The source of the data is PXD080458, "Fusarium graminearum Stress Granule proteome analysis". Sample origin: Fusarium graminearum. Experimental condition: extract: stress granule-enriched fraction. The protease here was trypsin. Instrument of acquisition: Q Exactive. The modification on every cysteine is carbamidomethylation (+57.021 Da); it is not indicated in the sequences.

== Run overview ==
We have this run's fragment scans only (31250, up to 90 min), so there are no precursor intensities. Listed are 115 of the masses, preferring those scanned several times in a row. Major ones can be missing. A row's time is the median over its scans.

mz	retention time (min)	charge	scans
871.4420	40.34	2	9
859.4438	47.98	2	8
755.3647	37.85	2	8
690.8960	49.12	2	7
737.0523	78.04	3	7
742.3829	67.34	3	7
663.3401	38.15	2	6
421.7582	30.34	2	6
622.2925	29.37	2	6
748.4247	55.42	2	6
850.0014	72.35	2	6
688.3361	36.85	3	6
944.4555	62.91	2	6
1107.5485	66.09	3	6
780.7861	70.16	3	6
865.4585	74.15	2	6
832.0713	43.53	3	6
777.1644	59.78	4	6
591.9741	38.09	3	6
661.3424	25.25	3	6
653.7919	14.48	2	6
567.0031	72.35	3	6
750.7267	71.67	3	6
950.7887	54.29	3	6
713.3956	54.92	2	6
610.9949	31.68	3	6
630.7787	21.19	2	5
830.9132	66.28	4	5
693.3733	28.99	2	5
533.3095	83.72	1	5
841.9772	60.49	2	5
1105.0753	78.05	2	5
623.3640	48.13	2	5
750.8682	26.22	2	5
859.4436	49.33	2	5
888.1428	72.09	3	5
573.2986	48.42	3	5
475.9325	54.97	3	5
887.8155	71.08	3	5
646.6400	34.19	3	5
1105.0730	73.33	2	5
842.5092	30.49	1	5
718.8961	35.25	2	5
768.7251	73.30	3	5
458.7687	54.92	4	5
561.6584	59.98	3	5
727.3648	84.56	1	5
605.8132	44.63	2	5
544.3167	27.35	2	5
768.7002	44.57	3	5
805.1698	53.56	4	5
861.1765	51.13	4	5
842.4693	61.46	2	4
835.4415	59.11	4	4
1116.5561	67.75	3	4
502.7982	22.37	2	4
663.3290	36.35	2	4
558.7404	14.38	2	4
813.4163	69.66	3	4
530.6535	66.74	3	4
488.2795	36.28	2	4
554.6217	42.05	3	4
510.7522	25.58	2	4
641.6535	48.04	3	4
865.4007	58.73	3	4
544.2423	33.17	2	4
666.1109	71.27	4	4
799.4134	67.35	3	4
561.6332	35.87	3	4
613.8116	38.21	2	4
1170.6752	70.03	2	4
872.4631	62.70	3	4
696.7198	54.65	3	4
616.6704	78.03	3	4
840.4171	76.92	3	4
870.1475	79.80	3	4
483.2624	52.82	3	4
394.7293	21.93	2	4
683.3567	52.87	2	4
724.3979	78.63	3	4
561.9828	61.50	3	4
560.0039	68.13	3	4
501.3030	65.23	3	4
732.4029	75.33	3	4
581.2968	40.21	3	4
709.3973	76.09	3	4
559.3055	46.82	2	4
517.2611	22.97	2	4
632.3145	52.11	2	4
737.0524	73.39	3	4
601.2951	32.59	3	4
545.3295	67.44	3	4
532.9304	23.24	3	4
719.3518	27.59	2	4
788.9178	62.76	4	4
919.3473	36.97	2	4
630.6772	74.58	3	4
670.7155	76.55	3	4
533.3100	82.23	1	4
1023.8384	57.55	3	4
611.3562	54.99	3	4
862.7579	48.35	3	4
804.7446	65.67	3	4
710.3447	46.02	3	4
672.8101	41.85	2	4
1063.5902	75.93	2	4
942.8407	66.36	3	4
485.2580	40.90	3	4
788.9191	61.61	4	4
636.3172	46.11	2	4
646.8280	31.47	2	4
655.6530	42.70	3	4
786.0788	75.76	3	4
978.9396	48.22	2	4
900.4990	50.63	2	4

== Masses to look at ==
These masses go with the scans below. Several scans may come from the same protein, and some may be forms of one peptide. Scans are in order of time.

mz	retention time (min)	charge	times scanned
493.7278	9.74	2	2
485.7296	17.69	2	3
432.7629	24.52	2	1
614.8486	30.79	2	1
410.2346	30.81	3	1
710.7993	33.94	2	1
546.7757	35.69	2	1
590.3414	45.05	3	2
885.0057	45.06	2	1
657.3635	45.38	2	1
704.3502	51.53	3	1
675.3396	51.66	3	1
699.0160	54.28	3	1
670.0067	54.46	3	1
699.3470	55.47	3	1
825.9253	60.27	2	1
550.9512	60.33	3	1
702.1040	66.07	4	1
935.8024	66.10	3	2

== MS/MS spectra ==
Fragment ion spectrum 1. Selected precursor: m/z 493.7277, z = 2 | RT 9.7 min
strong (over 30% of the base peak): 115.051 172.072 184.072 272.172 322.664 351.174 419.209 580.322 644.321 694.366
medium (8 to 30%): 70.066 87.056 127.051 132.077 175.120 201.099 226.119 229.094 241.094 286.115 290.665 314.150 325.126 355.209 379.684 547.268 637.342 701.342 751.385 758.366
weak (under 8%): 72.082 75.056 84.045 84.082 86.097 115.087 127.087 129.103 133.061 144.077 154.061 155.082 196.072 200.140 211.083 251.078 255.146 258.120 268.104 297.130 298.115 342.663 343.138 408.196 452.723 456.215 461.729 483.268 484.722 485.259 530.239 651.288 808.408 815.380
First choice: GGGGGGPQM(ox)PR
Chance of being right: 0.99
Alternative assignments: none found
Fragment matches:
ion	m/z
y(1)	175.120
y(2)	272.172
y(3)	419.209
y(4)	547.268
y(5)	644.321
y(5)++	322.664
y(6)	701.342
y(6)++	351.174
y(7)	758.366
y(7)++	379.684
y(8)	815.380
y(8)++	408.196
b(2)	115.051
b(3)	172.072
b(4)	229.094
b(5)	286.115
b(6)	343.138
y(2)-NH3	255.146
y(3)-CH4SO	355.209
y(4)-CH4SO	483.268
y(4)-NH3	530.239
y(5)-CH4SO	580.322
y(5)-CH4SO++	290.665
y(5)-NH3++	314.150
y(6)-CH4SO	637.342
y(6)-NH3++	342.663
y(7)-CH4SO	694.366
y(8)-CH4SO	751.385
y(9)-CH4SO	808.408
b(3)-H2O	154.061
b(4)-H2O	211.083
b(5)-H2O	268.104
b(6)-H2O	325.126
b(9)-CH4SO	651.288
a(2)	87.056
a(3)	144.077
a(4)	201.099
a(5)	258.120
p-CH4SO++	461.729
p-H2O++	484.722
GP-CO internal	127.087
GP internal	155.082
PQ internal	226.119
imm P	70.066
imm Q-NH3	84.045

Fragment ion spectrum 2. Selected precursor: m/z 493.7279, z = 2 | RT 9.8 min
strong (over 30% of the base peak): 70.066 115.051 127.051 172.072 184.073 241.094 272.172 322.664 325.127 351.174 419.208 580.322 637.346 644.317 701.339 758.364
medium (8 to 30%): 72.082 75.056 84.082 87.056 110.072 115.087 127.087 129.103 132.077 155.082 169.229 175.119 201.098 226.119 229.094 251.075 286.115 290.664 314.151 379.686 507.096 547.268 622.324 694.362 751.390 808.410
The same precursor as scan 1 and at about the same time. Recurring here: scan 1's y(3), y(4), y(5), y(5)++, y(6), y(6)++, y(7) and y(7)++.
First choice: GGGGGGPQM(ox)PR
Chance of being right: 0.99
Alternative assignments: none found
Fragment matches:
ion	m/z
y(1)	175.119
y(2)	272.172
y(3)	419.208
y(4)	547.268
y(5)	644.317
y(5)++	322.664
y(6)	701.339
y(6)++	351.174
y(7)	758.364
y(7)++	379.686
b(2)	115.051
b(3)	172.072
b(4)	229.094
b(5)	286.115
y(5)-CH4SO	580.322
y(5)-CH4SO++	290.664
y(5)-NH3++	314.151
y(6)-CH4SO	637.346
y(7)-CH4SO	694.362
y(8)-CH4SO	751.390
y(9)-CH4SO	808.410
b(6)-H2O	325.127
a(2)	87.056
a(4)	201.098
GP-CO internal	127.087
GP internal	155.082
PQ internal	226.119
imm P	70.066

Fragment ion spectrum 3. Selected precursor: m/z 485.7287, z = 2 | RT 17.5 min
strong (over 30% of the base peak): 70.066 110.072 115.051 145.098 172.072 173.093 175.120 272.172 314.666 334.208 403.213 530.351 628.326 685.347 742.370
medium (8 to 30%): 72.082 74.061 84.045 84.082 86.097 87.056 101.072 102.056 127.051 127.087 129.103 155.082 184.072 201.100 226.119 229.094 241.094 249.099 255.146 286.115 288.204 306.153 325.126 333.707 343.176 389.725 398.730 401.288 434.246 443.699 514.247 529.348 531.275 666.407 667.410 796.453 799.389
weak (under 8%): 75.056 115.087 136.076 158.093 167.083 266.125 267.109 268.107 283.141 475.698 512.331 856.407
Relative to scan 1, the neutral mass is about 16.00 Da lighter. Shared peaks include that scan's b(2), b(3), b(4), b(5), y(1) and y(2). Shifted by that mass, divided by the ion's charge: scan 1's y(3) to 403.213, y(4) to 531.275, y(5) to 628.326, y(5)++ to 314.666, y(6) to 685.347.
First choice: GGGGGGPQMPR
Chance of being right: 0.99
Alternative assignments: none found
Fragment matches:
ion	m/z
y(1)	175.120
y(2)	272.172
y(3)	403.213
y(4)	531.275
y(5)	628.326
y(5)++	314.666
y(6)	685.347
y(6)++	343.176
y(7)	742.370
y(8)	799.389
y(9)	856.407
b(2)	115.051
b(3)	172.072
b(4)	229.094
b(5)	286.115
y(1)-NH3	158.093
y(2)-NH3	255.146
y(4)-NH3	514.247
y(5)-NH3++	306.153
b(5)-H2O	268.107
b(6)-H2O	325.126
a(2)	87.056
a(4)	201.100
GP-CO internal	127.087
GP internal	155.082
PQ internal	226.119
GPQ internal	283.141
imm P	70.066
imm Q-NH3	84.045
imm Q	101.072

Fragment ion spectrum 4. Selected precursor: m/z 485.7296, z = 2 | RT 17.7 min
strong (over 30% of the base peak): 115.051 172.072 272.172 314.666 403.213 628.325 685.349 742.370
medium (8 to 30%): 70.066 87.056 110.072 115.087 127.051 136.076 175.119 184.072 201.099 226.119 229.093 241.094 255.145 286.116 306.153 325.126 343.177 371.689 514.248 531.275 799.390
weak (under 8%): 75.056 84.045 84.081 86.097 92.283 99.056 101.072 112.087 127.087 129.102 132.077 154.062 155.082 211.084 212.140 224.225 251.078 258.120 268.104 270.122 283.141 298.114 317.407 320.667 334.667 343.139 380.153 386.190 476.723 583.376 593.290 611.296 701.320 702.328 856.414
The same precursor as scan 3 and at about the same time. Recurring here: that scan's y(4), y(5), y(5)++, y(6), y(6)++, y(7), y(8) and y(9).
First choice: GGGGGGPQMPR
Chance of being right: 0.99
Alternative assignments: none found
Fragment matches:
ion	m/z
y(1)	175.119
y(2)	272.172
y(3)	403.213
y(4)	531.275
y(5)	628.325
y(5)++	314.666
y(6)	685.349
y(6)++	343.177
y(7)	742.370
y(7)++	371.689
y(8)	799.390
y(9)	856.414
b(2)	115.051
b(3)	172.072
b(4)	229.093
b(5)	286.116
b(6)	343.139
y(2)-NH3	255.145
y(3)-NH3	386.190
y(4)-NH3	514.248
y(5)-NH3	611.296
y(5)-NH3++	306.153
y(6)-NH3++	334.667
b(3)-H2O	154.062
b(4)-H2O	211.084
b(5)-H2O	268.104
b(6)-H2O	325.126
a(2)	87.056
a(4)	201.099
a(5)	258.120
p-H2O++	476.723
GP-CO internal	127.087
GP internal	155.082
PQ internal	226.119
GPQ internal	283.141
imm P	70.066
imm Q-NH3	84.045
imm Q	101.072
imm R-NH3	112.087

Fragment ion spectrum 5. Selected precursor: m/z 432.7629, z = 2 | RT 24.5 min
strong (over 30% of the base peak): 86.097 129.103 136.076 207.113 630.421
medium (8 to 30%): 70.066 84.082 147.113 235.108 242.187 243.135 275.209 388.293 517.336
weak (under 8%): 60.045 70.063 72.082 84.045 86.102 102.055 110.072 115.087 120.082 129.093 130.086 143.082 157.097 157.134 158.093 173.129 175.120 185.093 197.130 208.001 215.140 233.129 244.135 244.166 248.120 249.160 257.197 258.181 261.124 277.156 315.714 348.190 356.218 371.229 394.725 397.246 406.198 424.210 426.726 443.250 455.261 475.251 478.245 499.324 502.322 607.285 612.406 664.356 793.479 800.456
First choice: AYLELKK
Chance of being right: 0.99
Alternative assignments: none found
Fragment matches:
ion	m/z
y(1)	147.113
y(2)	275.209
y(3)	388.293
y(4)	517.336
y(5)	630.421
y(5)++	315.714
y(6)	793.479
y(6)++	397.246
b(2)	235.108
b(3)	348.190
y(1)-H2O	129.103
y(1)-NH3	130.086
y(2)-H2O	257.197
y(2)-NH3	258.181
y(4)-H2O	499.324
y(5)-H2O	612.406
a(2)	207.113
LE-CO internal	215.140
LK internal	242.187
LE internal	243.135
YL-CO internal	249.160
YL internal	277.156
LEL internal	356.218
ELK internal	371.229
YLE internal	406.198
imm E-H2O	84.045
imm K-NH3	84.082
imm L/I	86.097
imm E	102.055
imm Y	136.076

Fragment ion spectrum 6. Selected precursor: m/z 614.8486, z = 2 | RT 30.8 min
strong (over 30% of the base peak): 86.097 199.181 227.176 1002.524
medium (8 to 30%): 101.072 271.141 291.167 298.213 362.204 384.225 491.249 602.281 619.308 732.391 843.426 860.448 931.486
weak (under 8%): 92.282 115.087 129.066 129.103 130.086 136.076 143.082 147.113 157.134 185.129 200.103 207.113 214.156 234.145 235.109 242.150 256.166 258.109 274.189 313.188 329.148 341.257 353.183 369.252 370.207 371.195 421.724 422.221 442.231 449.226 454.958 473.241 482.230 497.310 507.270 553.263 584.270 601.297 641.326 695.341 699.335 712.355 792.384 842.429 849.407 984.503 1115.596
First choice: LIAAQLQEAGSK
Chance of being right: 0.99
Alternative assignments: none found
Fragment matches:
ion	m/z
y(1)	147.113
y(2)	234.145
y(3)	291.167
y(4)	362.204
y(5)	491.249
y(6)	619.308
y(7)	732.391
y(8)	860.448
y(9)	931.486
y(10)	1002.524
b(2)	227.176
b(3)	298.213
b(4)	369.252
b(5)	497.310
y(1)-H2O	129.103
y(1)-NH3	130.086
y(5)-H2O	473.241
y(6)-H2O	601.297
y(6)-NH3	602.281
y(8)-NH3	843.426
y(8)-H2O++	421.724
a(2)	199.181
a(4)	341.257
AA-CO internal	115.087
AG internal	129.066
AA internal	143.082
IA-CO internal	157.134
IA internal	185.129
AQ internal	200.103
QL-CO internal	214.156
QL internal	242.150
IAA internal	256.166
QE internal	258.109
AAQ internal	271.141
AQL internal	313.188
QEA internal	329.148
LQE-H2O internal	353.183
QLQ internal	370.207
LQE internal	371.195
IAAQ internal	384.225
LQEA internal	442.231
imm L/I	86.097
imm Q	101.072

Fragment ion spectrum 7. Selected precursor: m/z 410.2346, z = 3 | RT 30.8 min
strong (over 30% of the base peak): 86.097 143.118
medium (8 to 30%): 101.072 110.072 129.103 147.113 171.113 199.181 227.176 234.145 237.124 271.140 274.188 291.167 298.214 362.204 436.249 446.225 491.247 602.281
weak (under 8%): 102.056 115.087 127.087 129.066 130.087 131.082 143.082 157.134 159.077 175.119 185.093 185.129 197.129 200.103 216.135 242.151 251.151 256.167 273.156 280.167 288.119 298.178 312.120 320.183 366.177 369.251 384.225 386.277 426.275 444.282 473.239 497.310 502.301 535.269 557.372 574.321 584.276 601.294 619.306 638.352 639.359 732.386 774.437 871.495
The same neutral mass as scan 6, in a different charge state and at about the same time. Shared peaks include scan 6's b(5), y(1), y(2), y(3), y(4), y(5), y(6) and y(7).
First choice: LIAAQLQEAGSK
Chance of being right: 0.99
Alternative assignments: none found
Fragment matches:
ion	m/z
y(1)	147.113
y(2)	234.145
y(3)	291.167
y(4)	362.204
y(5)	491.247
y(6)	619.306
y(7)	732.386
b(2)	227.176
b(3)	298.214
b(4)	369.251
b(5)	497.310
y(1)-H2O	129.103
y(1)-NH3	130.087
y(2)-H2O	216.135
y(3)-H2O	273.156
y(5)-H2O	473.239
y(5)-H2O++	237.124
y(6)-H2O	601.294
y(6)-NH3	602.281
a(2)	199.181
AA-CO internal	115.087
AG internal	129.066
AA internal	143.082
IA-CO internal	157.134
IA internal	185.129
AQ internal	200.103
QL internal	242.151
IAA internal	256.167
AAQ internal	271.140
IAAQ internal	384.225
imm L/I	86.097
imm Q	101.072
imm E	102.056

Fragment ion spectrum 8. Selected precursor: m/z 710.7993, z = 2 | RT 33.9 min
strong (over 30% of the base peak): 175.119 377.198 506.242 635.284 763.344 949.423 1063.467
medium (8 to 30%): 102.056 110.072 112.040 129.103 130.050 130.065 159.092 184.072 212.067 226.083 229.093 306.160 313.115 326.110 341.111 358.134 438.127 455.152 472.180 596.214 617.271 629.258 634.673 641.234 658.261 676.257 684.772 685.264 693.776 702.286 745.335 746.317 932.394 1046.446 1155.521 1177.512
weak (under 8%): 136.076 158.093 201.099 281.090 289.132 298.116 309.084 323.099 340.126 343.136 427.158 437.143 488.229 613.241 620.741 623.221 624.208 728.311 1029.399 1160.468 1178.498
First choice: (ac)-SNNNWQEEAMR
Chance of being right: 0.99
Alternative assignments: none found
Fragment matches:
ion	m/z
y(1)	175.119
y(2)	306.160
y(3)	377.198
y(4)	506.242
y(5)	635.284
y(6)	763.344
y(7)	949.423
y(8)	1063.467
y(9)	1177.512
b(1)	130.050
b(3)	358.134
b(4)	472.180
b(5)	658.261
y(1)-NH3	158.093
y(2)-NH3	289.132
y(4)-H2O	488.229
y(5)-H2O	617.271
y(6)-H2O	745.335
y(6)-NH3	746.317
y(7)-NH3	932.394
y(8)-NH3	1046.446
b(2)-H2O	226.083
b(3)-H2O	340.126
b(3)-NH3	341.111
b(4)-NH3	455.152
b(5)-NH3	641.234
a(1)	102.056
p-NH3++	702.286
NN-CO internal	201.099
NN internal	229.093
NNN internal	343.136
imm W	159.092

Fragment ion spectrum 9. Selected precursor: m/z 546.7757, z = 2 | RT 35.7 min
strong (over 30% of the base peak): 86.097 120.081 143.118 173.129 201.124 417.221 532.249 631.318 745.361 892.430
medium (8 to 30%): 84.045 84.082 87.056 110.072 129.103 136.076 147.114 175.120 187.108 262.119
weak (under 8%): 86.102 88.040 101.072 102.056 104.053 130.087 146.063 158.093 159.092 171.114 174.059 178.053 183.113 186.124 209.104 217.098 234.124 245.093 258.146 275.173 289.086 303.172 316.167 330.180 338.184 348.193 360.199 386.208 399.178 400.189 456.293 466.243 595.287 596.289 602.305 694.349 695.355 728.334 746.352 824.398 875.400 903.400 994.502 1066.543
First choice: SLFNVDGGQR
Chance of being right: 0.99
Alternative assignments: none found
Fragment matches:
ion	m/z
y(1)	175.120
y(3)	360.199
y(4)	417.221
y(5)	532.249
y(6)	631.318
y(7)	745.361
y(8)	892.430
b(2)	201.124
b(3)	348.193
y(1)-NH3	158.093
y(7)-NH3	728.334
y(8)-NH3	875.400
b(2)-H2O	183.113
b(3)-H2O	330.180
a(2)	173.129
FN-CO internal	234.124
FN internal	262.119
imm Q-NH3	84.045
imm L/I	86.097
imm N	87.056
imm D	88.040
imm Q	101.072
imm F	120.081

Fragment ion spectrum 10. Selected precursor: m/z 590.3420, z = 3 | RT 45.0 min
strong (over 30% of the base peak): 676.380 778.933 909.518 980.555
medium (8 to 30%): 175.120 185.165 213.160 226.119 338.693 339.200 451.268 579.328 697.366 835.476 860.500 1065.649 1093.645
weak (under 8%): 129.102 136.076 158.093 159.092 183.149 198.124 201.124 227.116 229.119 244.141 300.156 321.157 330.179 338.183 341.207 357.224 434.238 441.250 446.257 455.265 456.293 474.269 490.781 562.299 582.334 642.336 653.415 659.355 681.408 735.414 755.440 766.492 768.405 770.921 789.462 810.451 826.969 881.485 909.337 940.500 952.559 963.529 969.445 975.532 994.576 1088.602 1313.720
First choice: VLSRPQIDALPQIYR
Chance of being right: 0.99
Alternative assignments: none found
Fragment matches:
ion	m/z
y(1)	175.120
y(2)	338.183
y(3)	451.268
y(4)	579.328
y(5)	676.380
y(5)++	338.693
y(6)	789.462
y(7)	860.500
y(8)	975.532
y(9)	1088.602
y(11)	1313.720
y(12)++	735.414
y(13)++	778.933
y(14)++	835.476
b(2)	213.160
b(4)	456.293
b(6)	681.408
b(6)++	341.207
b(8)	909.518
b(8)++	455.265
b(9)	980.555
b(9)++	490.781
b(10)	1093.645
y(1)-NH3	158.093
y(2)-NH3	321.157
y(3)-NH3	434.238
y(4)-NH3	562.299
y(5)-NH3	659.355
y(5)-NH3++	330.179
y(14)-NH3++	826.969
b(8)-H2O++	446.257
b(9)-NH3	963.529
a(2)	185.165
a(6)	653.415
a(9)	952.559
a(10)	1065.649
PQ-CO internal	198.124
LS internal	201.124
PQ internal	226.119
ID internal	229.119
SR internal	244.141
IDA internal	300.156
LSR internal	357.224
imm Y	136.076

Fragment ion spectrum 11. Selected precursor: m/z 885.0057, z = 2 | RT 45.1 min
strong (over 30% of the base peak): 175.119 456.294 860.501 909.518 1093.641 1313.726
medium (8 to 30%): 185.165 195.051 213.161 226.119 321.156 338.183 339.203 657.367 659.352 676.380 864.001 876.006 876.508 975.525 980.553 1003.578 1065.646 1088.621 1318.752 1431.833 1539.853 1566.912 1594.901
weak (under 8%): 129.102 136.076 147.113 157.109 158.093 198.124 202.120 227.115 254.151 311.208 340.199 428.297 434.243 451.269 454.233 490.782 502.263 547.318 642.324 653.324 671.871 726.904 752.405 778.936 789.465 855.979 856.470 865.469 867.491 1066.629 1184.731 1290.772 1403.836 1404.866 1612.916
Same neutral mass as scan 10, in a different charge state and at about the same time. Shared peaks include scan 10's y(3), y(5), y(6), y(7), y(8), y(9), y(11) and y(13)++.
First choice: VLSRPQIDALPQIYR
Chance of being right: 0.99
Alternative assignments: none found
Fragment matches:
ion	m/z
y(1)	175.119
y(2)	338.183
y(3)	451.269
y(5)	676.380
y(6)	789.465
y(7)	860.501
y(8)	975.525
y(9)	1088.621
y(11)	1313.726
y(11)++	657.367
y(13)++	778.936
b(2)	213.161
b(4)	456.294
b(8)	909.518
b(9)	980.553
b(9)++	490.782
b(10)	1093.641
b(10)++	547.318
b(12)	1318.752
b(13)	1431.833
b(14)	1594.901
y(1)-H2O	157.109
y(1)-NH3	158.093
y(2)-NH3	321.156
y(3)-NH3	434.243
y(5)-NH3	659.352
y(12)-NH3++	726.904
a(2)	185.165
a(4)	428.297
a(10)	1065.646
a(13)	1403.836
a(14)	1566.912
p-H2O++	876.006
PQ-CO internal	198.124
PQ internal	226.119
PQI internal	339.203
PQID internal	454.233
imm Y	136.076
p-H2O++ 13C	876.508

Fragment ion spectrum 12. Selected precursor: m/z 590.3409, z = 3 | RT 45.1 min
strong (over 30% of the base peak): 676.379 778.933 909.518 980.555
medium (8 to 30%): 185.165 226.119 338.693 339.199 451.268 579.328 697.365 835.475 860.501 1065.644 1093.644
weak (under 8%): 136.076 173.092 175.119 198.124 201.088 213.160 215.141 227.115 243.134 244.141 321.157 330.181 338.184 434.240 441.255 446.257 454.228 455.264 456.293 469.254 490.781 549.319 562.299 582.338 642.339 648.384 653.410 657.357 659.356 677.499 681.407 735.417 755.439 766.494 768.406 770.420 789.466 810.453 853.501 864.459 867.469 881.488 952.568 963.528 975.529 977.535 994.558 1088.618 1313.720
Same precursor as scan 10 and at about the same time. The peaks in common include scan 10's y(6), y(7), y(8), y(9), y(11), y(12)++, y(13)++ and y(14)++.
First choice: VLSRPQIDALPQIYR
Chance of being right: 0.99
Alternative assignments: none found
Fragment matches:
ion	m/z
y(1)	175.119
y(2)	338.184
y(3)	451.268
y(4)	579.328
y(5)	676.379
y(5)++	338.693
y(6)	789.466
y(7)	860.501
y(8)	975.529
y(9)	1088.618
y(11)	1313.720
y(12)++	735.417
y(13)++	778.933
y(14)++	835.475
b(2)	213.160
b(4)	456.293
b(6)	681.407
b(8)	909.518
b(8)++	455.264
b(9)	980.555
b(9)++	490.781
b(10)	1093.644
y(2)-NH3	321.157
y(3)-NH3	434.240
y(4)-NH3	562.299
y(5)-NH3	659.356
y(5)-NH3++	330.181
y(13)-NH3++	770.420
b(8)-H2O++	446.257
b(9)-NH3	963.528
a(2)	185.165
a(6)	653.410
a(10)	1065.644
PQ-CO internal	198.124
PQ internal	226.119
SR internal	244.141
PQID internal	454.228
SRPQ internal	469.254
imm Y	136.076

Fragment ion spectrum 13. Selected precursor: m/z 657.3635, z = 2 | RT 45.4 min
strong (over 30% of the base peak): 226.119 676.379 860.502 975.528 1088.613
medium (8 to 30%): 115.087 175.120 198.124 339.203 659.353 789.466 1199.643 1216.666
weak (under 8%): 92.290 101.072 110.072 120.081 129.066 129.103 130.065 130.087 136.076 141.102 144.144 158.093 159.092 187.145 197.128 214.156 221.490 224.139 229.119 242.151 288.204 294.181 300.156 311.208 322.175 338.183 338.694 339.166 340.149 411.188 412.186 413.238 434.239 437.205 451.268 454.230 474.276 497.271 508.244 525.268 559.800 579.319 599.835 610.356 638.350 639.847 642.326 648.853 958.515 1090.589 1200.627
Relative to scan 11, this peptide measures about 455.28 Da lighter. The peaks in common include scan 11's y(1), y(2), y(3), y(5), y(6), y(7), y(8) and y(9). Shifted by that mass: that scan's b(8) to 454.230 (b(4) here), b(9) to 525.268 (b(5) here), b(10) to 638.350 (b(6) here).
First choice: PQIDALPQIYR
Chance of being right: 0.99
Alternative assignments: none found
Fragment matches:
ion	m/z
y(1)	175.120
y(2)	338.183
y(3)	451.268
y(5)	676.379
y(5)++	338.694
y(6)	789.466
y(7)	860.502
y(8)	975.528
y(9)	1088.613
y(10)	1216.666
b(2)	226.119
b(3)	339.203
b(4)	454.230
b(5)	525.268
b(6)	638.350
y(1)-NH3	158.093
y(3)-NH3	434.239
y(5)-NH3	659.353
y(10)-NH3	1199.643
y(10)-H2O++	599.835
b(3)-NH3	322.175
b(4)-NH3	437.205
b(5)-NH3	508.244
a(2)	198.124
a(3)	311.208
a(5)	497.271
a(6)	610.356
p-NH3++	648.853
QI-CO internal	214.156
ID internal	229.119
QI internal	242.151
IDA internal	300.156
IDAL internal	413.238
imm Q	101.072
imm Y	136.076

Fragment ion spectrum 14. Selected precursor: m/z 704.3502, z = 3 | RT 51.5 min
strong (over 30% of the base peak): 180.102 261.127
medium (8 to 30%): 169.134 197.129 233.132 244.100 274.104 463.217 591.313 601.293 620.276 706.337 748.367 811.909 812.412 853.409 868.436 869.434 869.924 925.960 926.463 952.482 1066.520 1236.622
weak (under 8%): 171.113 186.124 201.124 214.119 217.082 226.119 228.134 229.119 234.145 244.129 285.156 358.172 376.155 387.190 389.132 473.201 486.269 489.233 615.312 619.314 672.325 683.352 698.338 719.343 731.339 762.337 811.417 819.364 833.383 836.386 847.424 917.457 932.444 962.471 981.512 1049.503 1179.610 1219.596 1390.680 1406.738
First choice: LM(ox)LDSEGLGLNVFDKNDKS
Chance of being right: 0.99
Alternative assignments: none found
Fragment matches:
ion	m/z
y(2)	234.145
y(4)	463.217
y(5)	591.313
y(6)	706.337
y(7)	853.409
y(8)	952.482
y(9)	1066.520
y(10)	1179.610
y(11)	1236.622
y(13)	1406.738
y(15)++	811.909
y(16)++	869.434
y(17)++	925.960
b(2)	261.127
b(4)	489.233
b(7)	762.337
b(9)	932.444
y(7)-NH3	836.386
y(9)-NH3	1049.503
y(11)-NH3	1219.596
y(17)-NH3++	917.457
b(2)-CH4SO	197.129
a(2)	233.132
p-H2O+++	698.338
GL internal	171.113
NV-CO internal	186.124
LD-CO internal	201.124
NV internal	214.119
SE internal	217.082
LN internal	228.134
LD internal	229.119
DK internal	244.129
SEG internal	274.104
GLN internal	285.156
DKN internal	358.172
M(ox)LD internal	376.155
SEGL internal	387.190
DSEG internal	389.132
DKND internal	473.201
KNDK internal	486.269
y(15)++ 13C	812.412
y(17)++ 13C	926.463

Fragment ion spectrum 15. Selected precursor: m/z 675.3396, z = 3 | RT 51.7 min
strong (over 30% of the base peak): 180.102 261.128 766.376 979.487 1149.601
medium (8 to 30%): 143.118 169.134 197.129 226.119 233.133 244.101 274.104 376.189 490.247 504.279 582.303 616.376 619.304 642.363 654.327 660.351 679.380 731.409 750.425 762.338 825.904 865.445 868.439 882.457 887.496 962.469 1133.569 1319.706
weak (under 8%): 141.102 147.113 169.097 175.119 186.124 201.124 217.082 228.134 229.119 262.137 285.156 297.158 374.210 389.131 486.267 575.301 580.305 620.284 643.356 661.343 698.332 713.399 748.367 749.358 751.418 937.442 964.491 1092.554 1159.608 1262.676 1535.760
Relative to scan 14, the neutral mass is about 87.03 Da lighter. Shared peaks include scan 14's b(2) and b(7). Shifted by that mass: that scan's y(2) to 147.113 (y(1) here), y(4) to 376.189 (y(3) here), y(5) to 504.279 (y(4) here), y(6) to 619.304 (y(5) here), y(7) to 766.376 (y(6) here).
First choice: LM(ox)LDSEGLGLNVFDKNDK
Chance of being right: 0.99
Alternative assignments: none found
Fragment matches:
ion	m/z
y(1)	147.113
y(2)	262.137
y(3)	376.189
y(4)	504.279
y(5)	619.304
y(6)	766.376
y(7)	865.445
y(8)	979.487
y(8)++	490.247
y(9)	1092.554
y(10)	1149.601
y(10)++	575.301
y(11)	1262.676
y(12)	1319.706
y(12)++	660.351
y(14)	1535.760
y(15)++	825.904
y(16)++	882.457
b(2)	261.128
b(3)	374.210
b(7)	762.338
y(4)-H2O	486.267
y(6)-H2O	748.367
y(6)-NH3	749.358
y(8)-NH3	962.469
b(2)-CH4SO	197.129
b(9)-CH4SO	868.439
a(2)	233.133
LD-CO internal	201.124
SE internal	217.082
LN internal	228.134
LD internal	229.119
SEG internal	274.104
GLN internal	285.156
DSEG internal	389.131

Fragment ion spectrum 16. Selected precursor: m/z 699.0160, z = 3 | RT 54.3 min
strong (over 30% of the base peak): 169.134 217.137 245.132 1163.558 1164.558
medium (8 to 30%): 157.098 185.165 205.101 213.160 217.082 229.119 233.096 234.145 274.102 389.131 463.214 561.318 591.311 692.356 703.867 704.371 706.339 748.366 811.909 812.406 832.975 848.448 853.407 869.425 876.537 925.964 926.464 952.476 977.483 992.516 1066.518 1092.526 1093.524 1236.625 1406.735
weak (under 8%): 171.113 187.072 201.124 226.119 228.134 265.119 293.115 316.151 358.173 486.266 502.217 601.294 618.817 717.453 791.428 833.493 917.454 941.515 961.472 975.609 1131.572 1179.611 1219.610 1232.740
Compared with scan 14, the neutral mass is about 16.00 Da lighter. Shared peaks include that scan's y(8), y(9), y(10), y(11), y(13), y(15)++, y(16)++ and y(17)++. Shifted by that mass: scan 14's b(2) to 245.132.
First choice: LMLDSEGLGLNVFDKNDKS
Chance of being right: 0.99
Alternative assignments: none found
Fragment matches:
ion	m/z
y(2)	234.145
y(4)	463.214
y(5)	591.311
y(6)	706.339
y(7)	853.407
y(8)	952.476
y(9)	1066.518
y(10)	1179.611
y(11)	1236.625
y(11)++	618.817
y(13)	1406.735
y(13)++	703.867
y(15)++	811.909
y(16)++	869.425
y(17)++	925.964
b(2)	245.132
y(17)-NH3++	917.454
a(2)	217.137
GLG internal	228.134
SEG internal	274.102
LDS internal	316.151
DKN internal	358.173
DSEG internal	389.131
KNDK internal	486.266
y(13)++ 13C	704.371
y(15)++ 13C	812.406
y(17)++ 13C	926.464
Probable co-eluting peptide: TMADEGVMSLWR, charge 2, m/z 698.32; its peaks: b(2) 233.096, y(4) 561.318, y(5) 692.356, y(6) 791.428, y(7) 848.448, y(8) 977.483, y(10) 1163.558

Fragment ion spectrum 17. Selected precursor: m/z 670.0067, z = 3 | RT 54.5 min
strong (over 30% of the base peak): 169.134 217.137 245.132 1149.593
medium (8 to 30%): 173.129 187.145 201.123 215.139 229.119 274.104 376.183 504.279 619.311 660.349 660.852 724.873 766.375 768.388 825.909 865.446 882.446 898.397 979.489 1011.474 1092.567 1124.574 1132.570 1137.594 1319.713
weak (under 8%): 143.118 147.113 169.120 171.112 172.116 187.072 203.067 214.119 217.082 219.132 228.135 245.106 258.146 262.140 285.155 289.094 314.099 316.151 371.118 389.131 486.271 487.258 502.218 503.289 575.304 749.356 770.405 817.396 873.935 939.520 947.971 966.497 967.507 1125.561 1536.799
Against scan 15, this peptide measures about 16.00 Da lighter. The peaks in common include scan 15's y(8), y(9), y(10), y(10)++, y(12), y(12)++, y(15)++ and y(16)++. Shifted by that mass: scan 15's b(2) to 245.132.
First choice: LMLDSEGLGLNVFDKNDK
Chance of being right: 0.99
Alternative assignments: none found
Fragment matches:
ion	m/z
y(1)	147.113
y(2)	262.140
y(3)	376.183
y(4)	504.279
y(5)	619.311
y(6)	766.375
y(7)	865.446
y(8)	979.489
y(9)	1092.567
y(10)	1149.593
y(10)++	575.304
y(12)	1319.713
y(12)++	660.349
y(13)++	724.873
y(14)++	768.388
y(15)++	825.909
y(16)++	882.446
y(17)++	947.971
b(2)	245.132
b(16)++	873.935
y(4)-H2O	486.271
y(4)-NH3	487.258
y(6)-NH3	749.356
y(10)-NH3	1132.570
y(15)-NH3++	817.396
b(11)-H2O	1125.561
a(2)	217.137
GL-CO internal	143.118
GL internal	171.112
EG internal	187.072
LD-CO internal	201.123
DS internal	203.067
NV internal	214.119
SE internal	217.082
LN internal	228.135
LD internal	229.119
SEG internal	274.104
GLN internal	285.155
LDS internal	316.151
DSEG internal	389.131
y(12)++ 13C	660.852

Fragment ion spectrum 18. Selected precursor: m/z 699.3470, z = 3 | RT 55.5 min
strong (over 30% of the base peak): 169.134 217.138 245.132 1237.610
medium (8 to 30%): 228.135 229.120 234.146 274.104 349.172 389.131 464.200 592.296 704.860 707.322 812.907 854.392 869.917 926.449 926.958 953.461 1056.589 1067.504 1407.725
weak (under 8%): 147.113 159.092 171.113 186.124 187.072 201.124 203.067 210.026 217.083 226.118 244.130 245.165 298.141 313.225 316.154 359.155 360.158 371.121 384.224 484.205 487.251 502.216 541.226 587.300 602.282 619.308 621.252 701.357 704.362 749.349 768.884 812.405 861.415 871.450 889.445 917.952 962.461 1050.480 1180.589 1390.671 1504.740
Relative to scan 16, the neutral mass is about 0.99 Da heavier. Recurring here: scan 16's b(2) and y(2). Shifted by that mass: that scan's y(4) to 464.200, y(5) to 592.296, y(6) to 707.322, y(7) to 854.392, y(8) to 953.461.
First choice: LMLDSEGLGLNVFDKN(deam)DKS
Chance of being right: 0.99
Alternative assignments: none found
Fragment matches:
ion	m/z
y(2)	234.146
y(3)	349.172
y(4)	464.200
y(5)	592.296
y(6)	707.322
y(7)	854.392
y(8)	953.461
y(9)	1067.504
y(10)	1180.589
y(11)	1237.610
y(11)++	619.308
y(13)	1407.725
y(13)++	704.362
y(14)++	768.884
y(15)++	812.405
y(16)++	869.917
y(17)++	926.449
b(2)	245.132
b(14)	1504.740
y(9)-NH3	1050.480
a(2)	217.138
GL internal	171.113
EG internal	187.072
LD-CO internal	201.124
DS internal	203.067
SE internal	217.083
LN internal	228.135
LD internal	229.120
DK internal	244.130
SEG internal	274.104
LDS-H2O internal	298.141
LDS internal	316.154
DKN(deam) internal	359.155
MLD internal	360.158
GLNV internal	384.224
DSEG internal	389.131
KN(deam)DK internal	487.251
y(13)++ 13C	704.860
y(15)++ 13C	812.907
y(17)++ 13C	926.958

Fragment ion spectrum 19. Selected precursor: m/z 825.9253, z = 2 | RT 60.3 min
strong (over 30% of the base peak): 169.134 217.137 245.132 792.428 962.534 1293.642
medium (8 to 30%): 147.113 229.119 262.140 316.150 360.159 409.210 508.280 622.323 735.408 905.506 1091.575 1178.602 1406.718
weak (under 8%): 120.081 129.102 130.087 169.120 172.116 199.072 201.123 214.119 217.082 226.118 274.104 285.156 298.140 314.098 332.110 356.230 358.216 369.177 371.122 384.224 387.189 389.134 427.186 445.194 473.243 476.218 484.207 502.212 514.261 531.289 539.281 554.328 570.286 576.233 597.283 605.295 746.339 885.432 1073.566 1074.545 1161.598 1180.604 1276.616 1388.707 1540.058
Compared with scan 17, the neutral mass is about 357.16 Da lighter. Recurring here: that scan's b(2), y(1) and y(2). Moved by the same mass: scan 17's y(6) to 409.210 (y(3) here), y(7) to 508.280 (y(4) here), y(8) to 622.323 (y(5) here), y(9) to 735.408 (y(6) here), y(10) to 792.428 (y(7) here).
First choice: LMLDSEGLGLNVFDK
Chance of being right: 0.99
Alternative assignments: none found
Fragment matches:
ion	m/z
y(1)	147.113
y(2)	262.140
y(3)	409.210
y(4)	508.280
y(5)	622.323
y(6)	735.408
y(7)	792.428
y(8)	905.506
y(9)	962.534
y(10)	1091.575
y(11)	1178.602
y(12)	1293.642
y(13)	1406.718
b(2)	245.132
b(3)	358.216
b(4)	473.243
b(7)	746.339
y(1)-H2O	129.102
y(1)-NH3	130.087
y(5)-NH3	605.295
y(10)-H2O	1073.566
y(10)-NH3	1074.545
y(12)-NH3	1276.616
y(13)-H2O	1388.707
a(2)	217.137
SE-H2O internal	199.072
LD-CO internal	201.123
NV internal	214.119
SE internal	217.082
LD internal	229.119
SEG internal	274.104
GLN internal	285.156
LDS-H2O internal	298.140
DSE-H2O internal	314.098
LDS internal	316.150
DSE internal	332.110
MLD internal	360.159
GLNV internal	384.224
SEGL internal	387.189
DSEG internal	389.134
LDSE internal	445.194
NVFD internal	476.218
imm F	120.081

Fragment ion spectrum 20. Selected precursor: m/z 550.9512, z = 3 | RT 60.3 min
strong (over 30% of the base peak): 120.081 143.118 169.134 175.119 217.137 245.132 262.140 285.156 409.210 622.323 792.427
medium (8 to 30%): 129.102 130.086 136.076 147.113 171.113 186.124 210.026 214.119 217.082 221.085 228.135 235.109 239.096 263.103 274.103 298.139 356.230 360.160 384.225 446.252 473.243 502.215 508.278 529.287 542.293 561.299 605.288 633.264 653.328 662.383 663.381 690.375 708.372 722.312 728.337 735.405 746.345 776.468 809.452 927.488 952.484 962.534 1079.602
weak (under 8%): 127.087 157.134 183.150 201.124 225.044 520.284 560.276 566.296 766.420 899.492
The same neutral mass as scan 19, in a different charge state and at about the same time. Shared peaks include scan 19's y(1), y(2), y(3), y(4), y(5), y(6), y(7) and y(9).
First choice: LMLDSEGLGLNVFDK
Chance of being right: 0.99
Alternative assignments: none found
Fragment matches:
ion	m/z
y(1)	147.113
y(2)	262.140
y(3)	409.210
y(4)	508.278
y(5)	622.323
y(6)	735.405
y(7)	792.427
y(9)	962.534
b(2)	245.132
b(4)	473.243
b(5)	560.276
b(7)	746.345
y(1)-H2O	129.102
y(1)-NH3	130.086
b(7)-H2O	728.337
a(2)	217.137
GL-CO internal	143.118
GL internal	171.113
NV-CO internal	186.124
NV internal	214.119
SE internal	217.082
LN internal	228.135
FD-CO internal	235.109
FD internal	263.103
SEG internal	274.103
GLN internal	285.156
MLD internal	360.160
GLNV internal	384.225
imm F	120.081

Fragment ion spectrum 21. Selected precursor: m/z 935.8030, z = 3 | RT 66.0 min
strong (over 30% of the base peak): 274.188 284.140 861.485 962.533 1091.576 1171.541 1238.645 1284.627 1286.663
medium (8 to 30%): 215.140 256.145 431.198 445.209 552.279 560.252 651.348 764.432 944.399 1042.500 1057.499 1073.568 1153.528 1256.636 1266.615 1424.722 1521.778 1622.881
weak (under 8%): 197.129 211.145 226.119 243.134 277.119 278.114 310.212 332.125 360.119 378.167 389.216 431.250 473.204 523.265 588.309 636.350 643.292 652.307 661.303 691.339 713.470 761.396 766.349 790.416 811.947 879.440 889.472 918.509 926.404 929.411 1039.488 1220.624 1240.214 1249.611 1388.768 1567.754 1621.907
First choice: EIYNEGTHINIPWFETPIVYDVR
Chance of being right: 0.99
Alternative assignments: none found
Fragment matches:
ion	m/z
y(2)	274.188
y(3)	389.216
y(4)	552.279
y(5)	651.348
y(6)	764.432
y(7)	861.485
y(7)++	431.250
y(8)	962.533
y(9)	1091.576
y(10)	1238.645
y(11)	1424.722
y(12)	1521.778
y(12)++	761.396
b(2)	243.134
b(9)	1057.499
b(10)	1171.541
b(11)	1284.627
b(12)++	691.339
b(13)	1567.754
b(21)++	1266.615
y(9)-H2O	1073.568
y(10)-H2O	1220.624
b(8)-H2O	926.404
b(9)-H2O	1039.488
b(10)-H2O	1153.528
a(2)	215.140
a(11)	1256.636
IP internal	211.145
PW-CO internal	256.145
FE internal	277.119
YN internal	278.114
PW internal	284.140
PIV internal	310.212
FET internal	378.167
PWFE internal	560.252
PWFET internal	661.303

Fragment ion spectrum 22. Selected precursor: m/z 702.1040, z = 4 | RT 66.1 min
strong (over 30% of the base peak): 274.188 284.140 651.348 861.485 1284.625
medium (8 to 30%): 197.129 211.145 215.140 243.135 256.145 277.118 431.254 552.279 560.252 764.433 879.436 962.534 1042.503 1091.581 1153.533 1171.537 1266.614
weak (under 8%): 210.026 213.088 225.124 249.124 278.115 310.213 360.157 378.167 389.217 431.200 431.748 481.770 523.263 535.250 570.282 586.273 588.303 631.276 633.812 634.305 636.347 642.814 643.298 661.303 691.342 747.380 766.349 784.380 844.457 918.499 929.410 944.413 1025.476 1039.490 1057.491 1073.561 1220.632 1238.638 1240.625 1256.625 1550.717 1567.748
The same neutral mass as scan 21, at another charge and at about the same time. The peaks in common include scan 21's y(3), y(4), y(5), y(6), y(7), y(8), y(9) and y(10).
First choice: EIYNEGTHINIPWFETPIVYDVR
Chance of being right: 0.99
Alternative assignments: none found
Fragment matches:
ion	m/z
y(2)	274.188
y(3)	389.217
y(4)	552.279
y(5)	651.348
y(6)	764.433
y(7)	861.485
y(8)	962.534
y(8)++	481.770
y(9)	1091.581
y(10)	1238.638
b(2)	243.135
b(8)	944.413
b(9)	1057.491
b(10)	1171.537
b(10)++	586.273
b(11)	1284.625
b(11)++	642.814
b(12)++	691.342
b(13)	1567.748
b(13)++	784.380
b(21)++	1266.614
y(4)-NH3	535.250
y(7)-NH3	844.457
y(9)-H2O	1073.561
y(10)-H2O	1220.632
b(2)-H2O	225.124
b(5)-H2O	631.276
b(9)-H2O	1039.490
b(10)-H2O	1153.533
b(11)-H2O++	633.812
b(11)-NH3++	634.305
a(2)	215.140
a(11)	1256.625
IP internal	211.145
FE-CO internal	249.124
PW-CO internal	256.145
FE internal	277.118
YN internal	278.115
PW internal	284.140
PIV internal	310.213
FET-H2O internal	360.157
FET internal	378.167
PWFE internal	560.252
PIVYD internal	588.303
PWFET internal	661.303

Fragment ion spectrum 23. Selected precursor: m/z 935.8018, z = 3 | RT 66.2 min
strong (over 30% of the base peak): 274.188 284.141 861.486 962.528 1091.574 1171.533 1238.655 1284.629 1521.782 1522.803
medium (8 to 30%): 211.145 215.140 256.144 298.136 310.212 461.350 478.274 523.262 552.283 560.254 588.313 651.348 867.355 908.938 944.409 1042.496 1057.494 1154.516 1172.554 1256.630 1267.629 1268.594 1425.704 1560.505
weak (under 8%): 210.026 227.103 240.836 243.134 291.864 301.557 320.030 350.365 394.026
The same neutral mass as scan 22, at another charge and at about the same time. The peaks in common include that scan's b(11), y(2), y(4), y(5), y(7), y(8), y(9) and y(10).
First choice: EIYNEGTHINIPWFETPIVYDVR
Chance of being right: 0.99
Alternative assignments: none found
Fragment matches:
ion	m/z
y(2)	274.188
y(4)	552.283
y(5)	651.348
y(7)	861.486
y(8)	962.528
y(9)	1091.574
y(10)	1238.655
y(12)	1521.782
b(2)	243.134
b(8)	944.409
b(9)	1057.494
b(10)	1171.533
b(11)	1284.629
b(10)-NH3	1154.516
a(2)	215.140
a(11)	1256.630
IP internal	211.145
PW-CO internal	256.144
PW internal	284.141
PIV internal	310.212
PWFE internal	560.254

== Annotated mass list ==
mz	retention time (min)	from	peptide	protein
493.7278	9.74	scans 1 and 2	GGGGGGPQM(ox)PR	Prohibitin (A0A2H3FTM4)
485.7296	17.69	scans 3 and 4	GGGGGGPQMPR	Prohibitin (A0A2H3FTM4)
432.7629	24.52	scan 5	AYLELKK	Prohibitin (A0A2H3FTM4)
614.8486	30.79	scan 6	LIAAQLQEAGSK	Prohibitin (A0A2H3FTM4)
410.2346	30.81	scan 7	LIAAQLQEAGSK	Prohibitin (A0A2H3FTM4)
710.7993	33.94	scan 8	(ac)-SNNNWQEEAMR	Prohibitin (A0A2H3FTM4)
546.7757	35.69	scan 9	SLFNVDGGQR	Prohibitin (A0A2H3FTM4)
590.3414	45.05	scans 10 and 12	VLSRPQIDALPQIYR	Prohibitin (A0A2H3FTM4)
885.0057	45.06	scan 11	VLSRPQIDALPQIYR	Prohibitin (A0A2H3FTM4)
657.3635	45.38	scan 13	PQIDALPQIYR	Prohibitin (A0A2H3FTM4)
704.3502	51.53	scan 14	LM(ox)LDSEGLGLNVFDKNDKS	Prohibitin (A0A2H3FTM4)
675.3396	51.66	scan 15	LM(ox)LDSEGLGLNVFDKNDK	Prohibitin (A0A2H3FTM4)
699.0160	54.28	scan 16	LMLDSEGLGLNVFDKNDKS	Prohibitin (A0A2H3FTM4)
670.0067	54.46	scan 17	LMLDSEGLGLNVFDKNDK	Prohibitin (A0A2H3FTM4)
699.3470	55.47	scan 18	LMLDSEGLGLNVFDKN(deam)DKS	Prohibitin (A0A2H3FTM4)
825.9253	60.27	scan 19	LMLDSEGLGLNVFDK	Prohibitin (A0A2H3FTM4)
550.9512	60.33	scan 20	LMLDSEGLGLNVFDK	Prohibitin (A0A2H3FTM4)
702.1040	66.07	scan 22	EIYNEGTHINIPWFETPIVYDVR	Prohibitin (A0A2H3FTM4)
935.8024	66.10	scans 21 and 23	EIYNEGTHINIPWFETPIVYDVR	Prohibitin (A0A2H3FTM4)

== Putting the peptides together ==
- Scans 1, 2, 3, 4, 5, 6, 7, 8, 9, 10, 11, 12, 13, 14, 15, 16, 17, 18, 19, 20, 21, 22 and 23: 11 peptides of Prohibitin (FUG_LOCUS257758, A0A2H3FTM4, Gibberella zeae). These scans cover residues 2-12, 22-32, 54-63, 76-98, 122-136, 261-267, 273-284 and 287-305 of its 305 residues.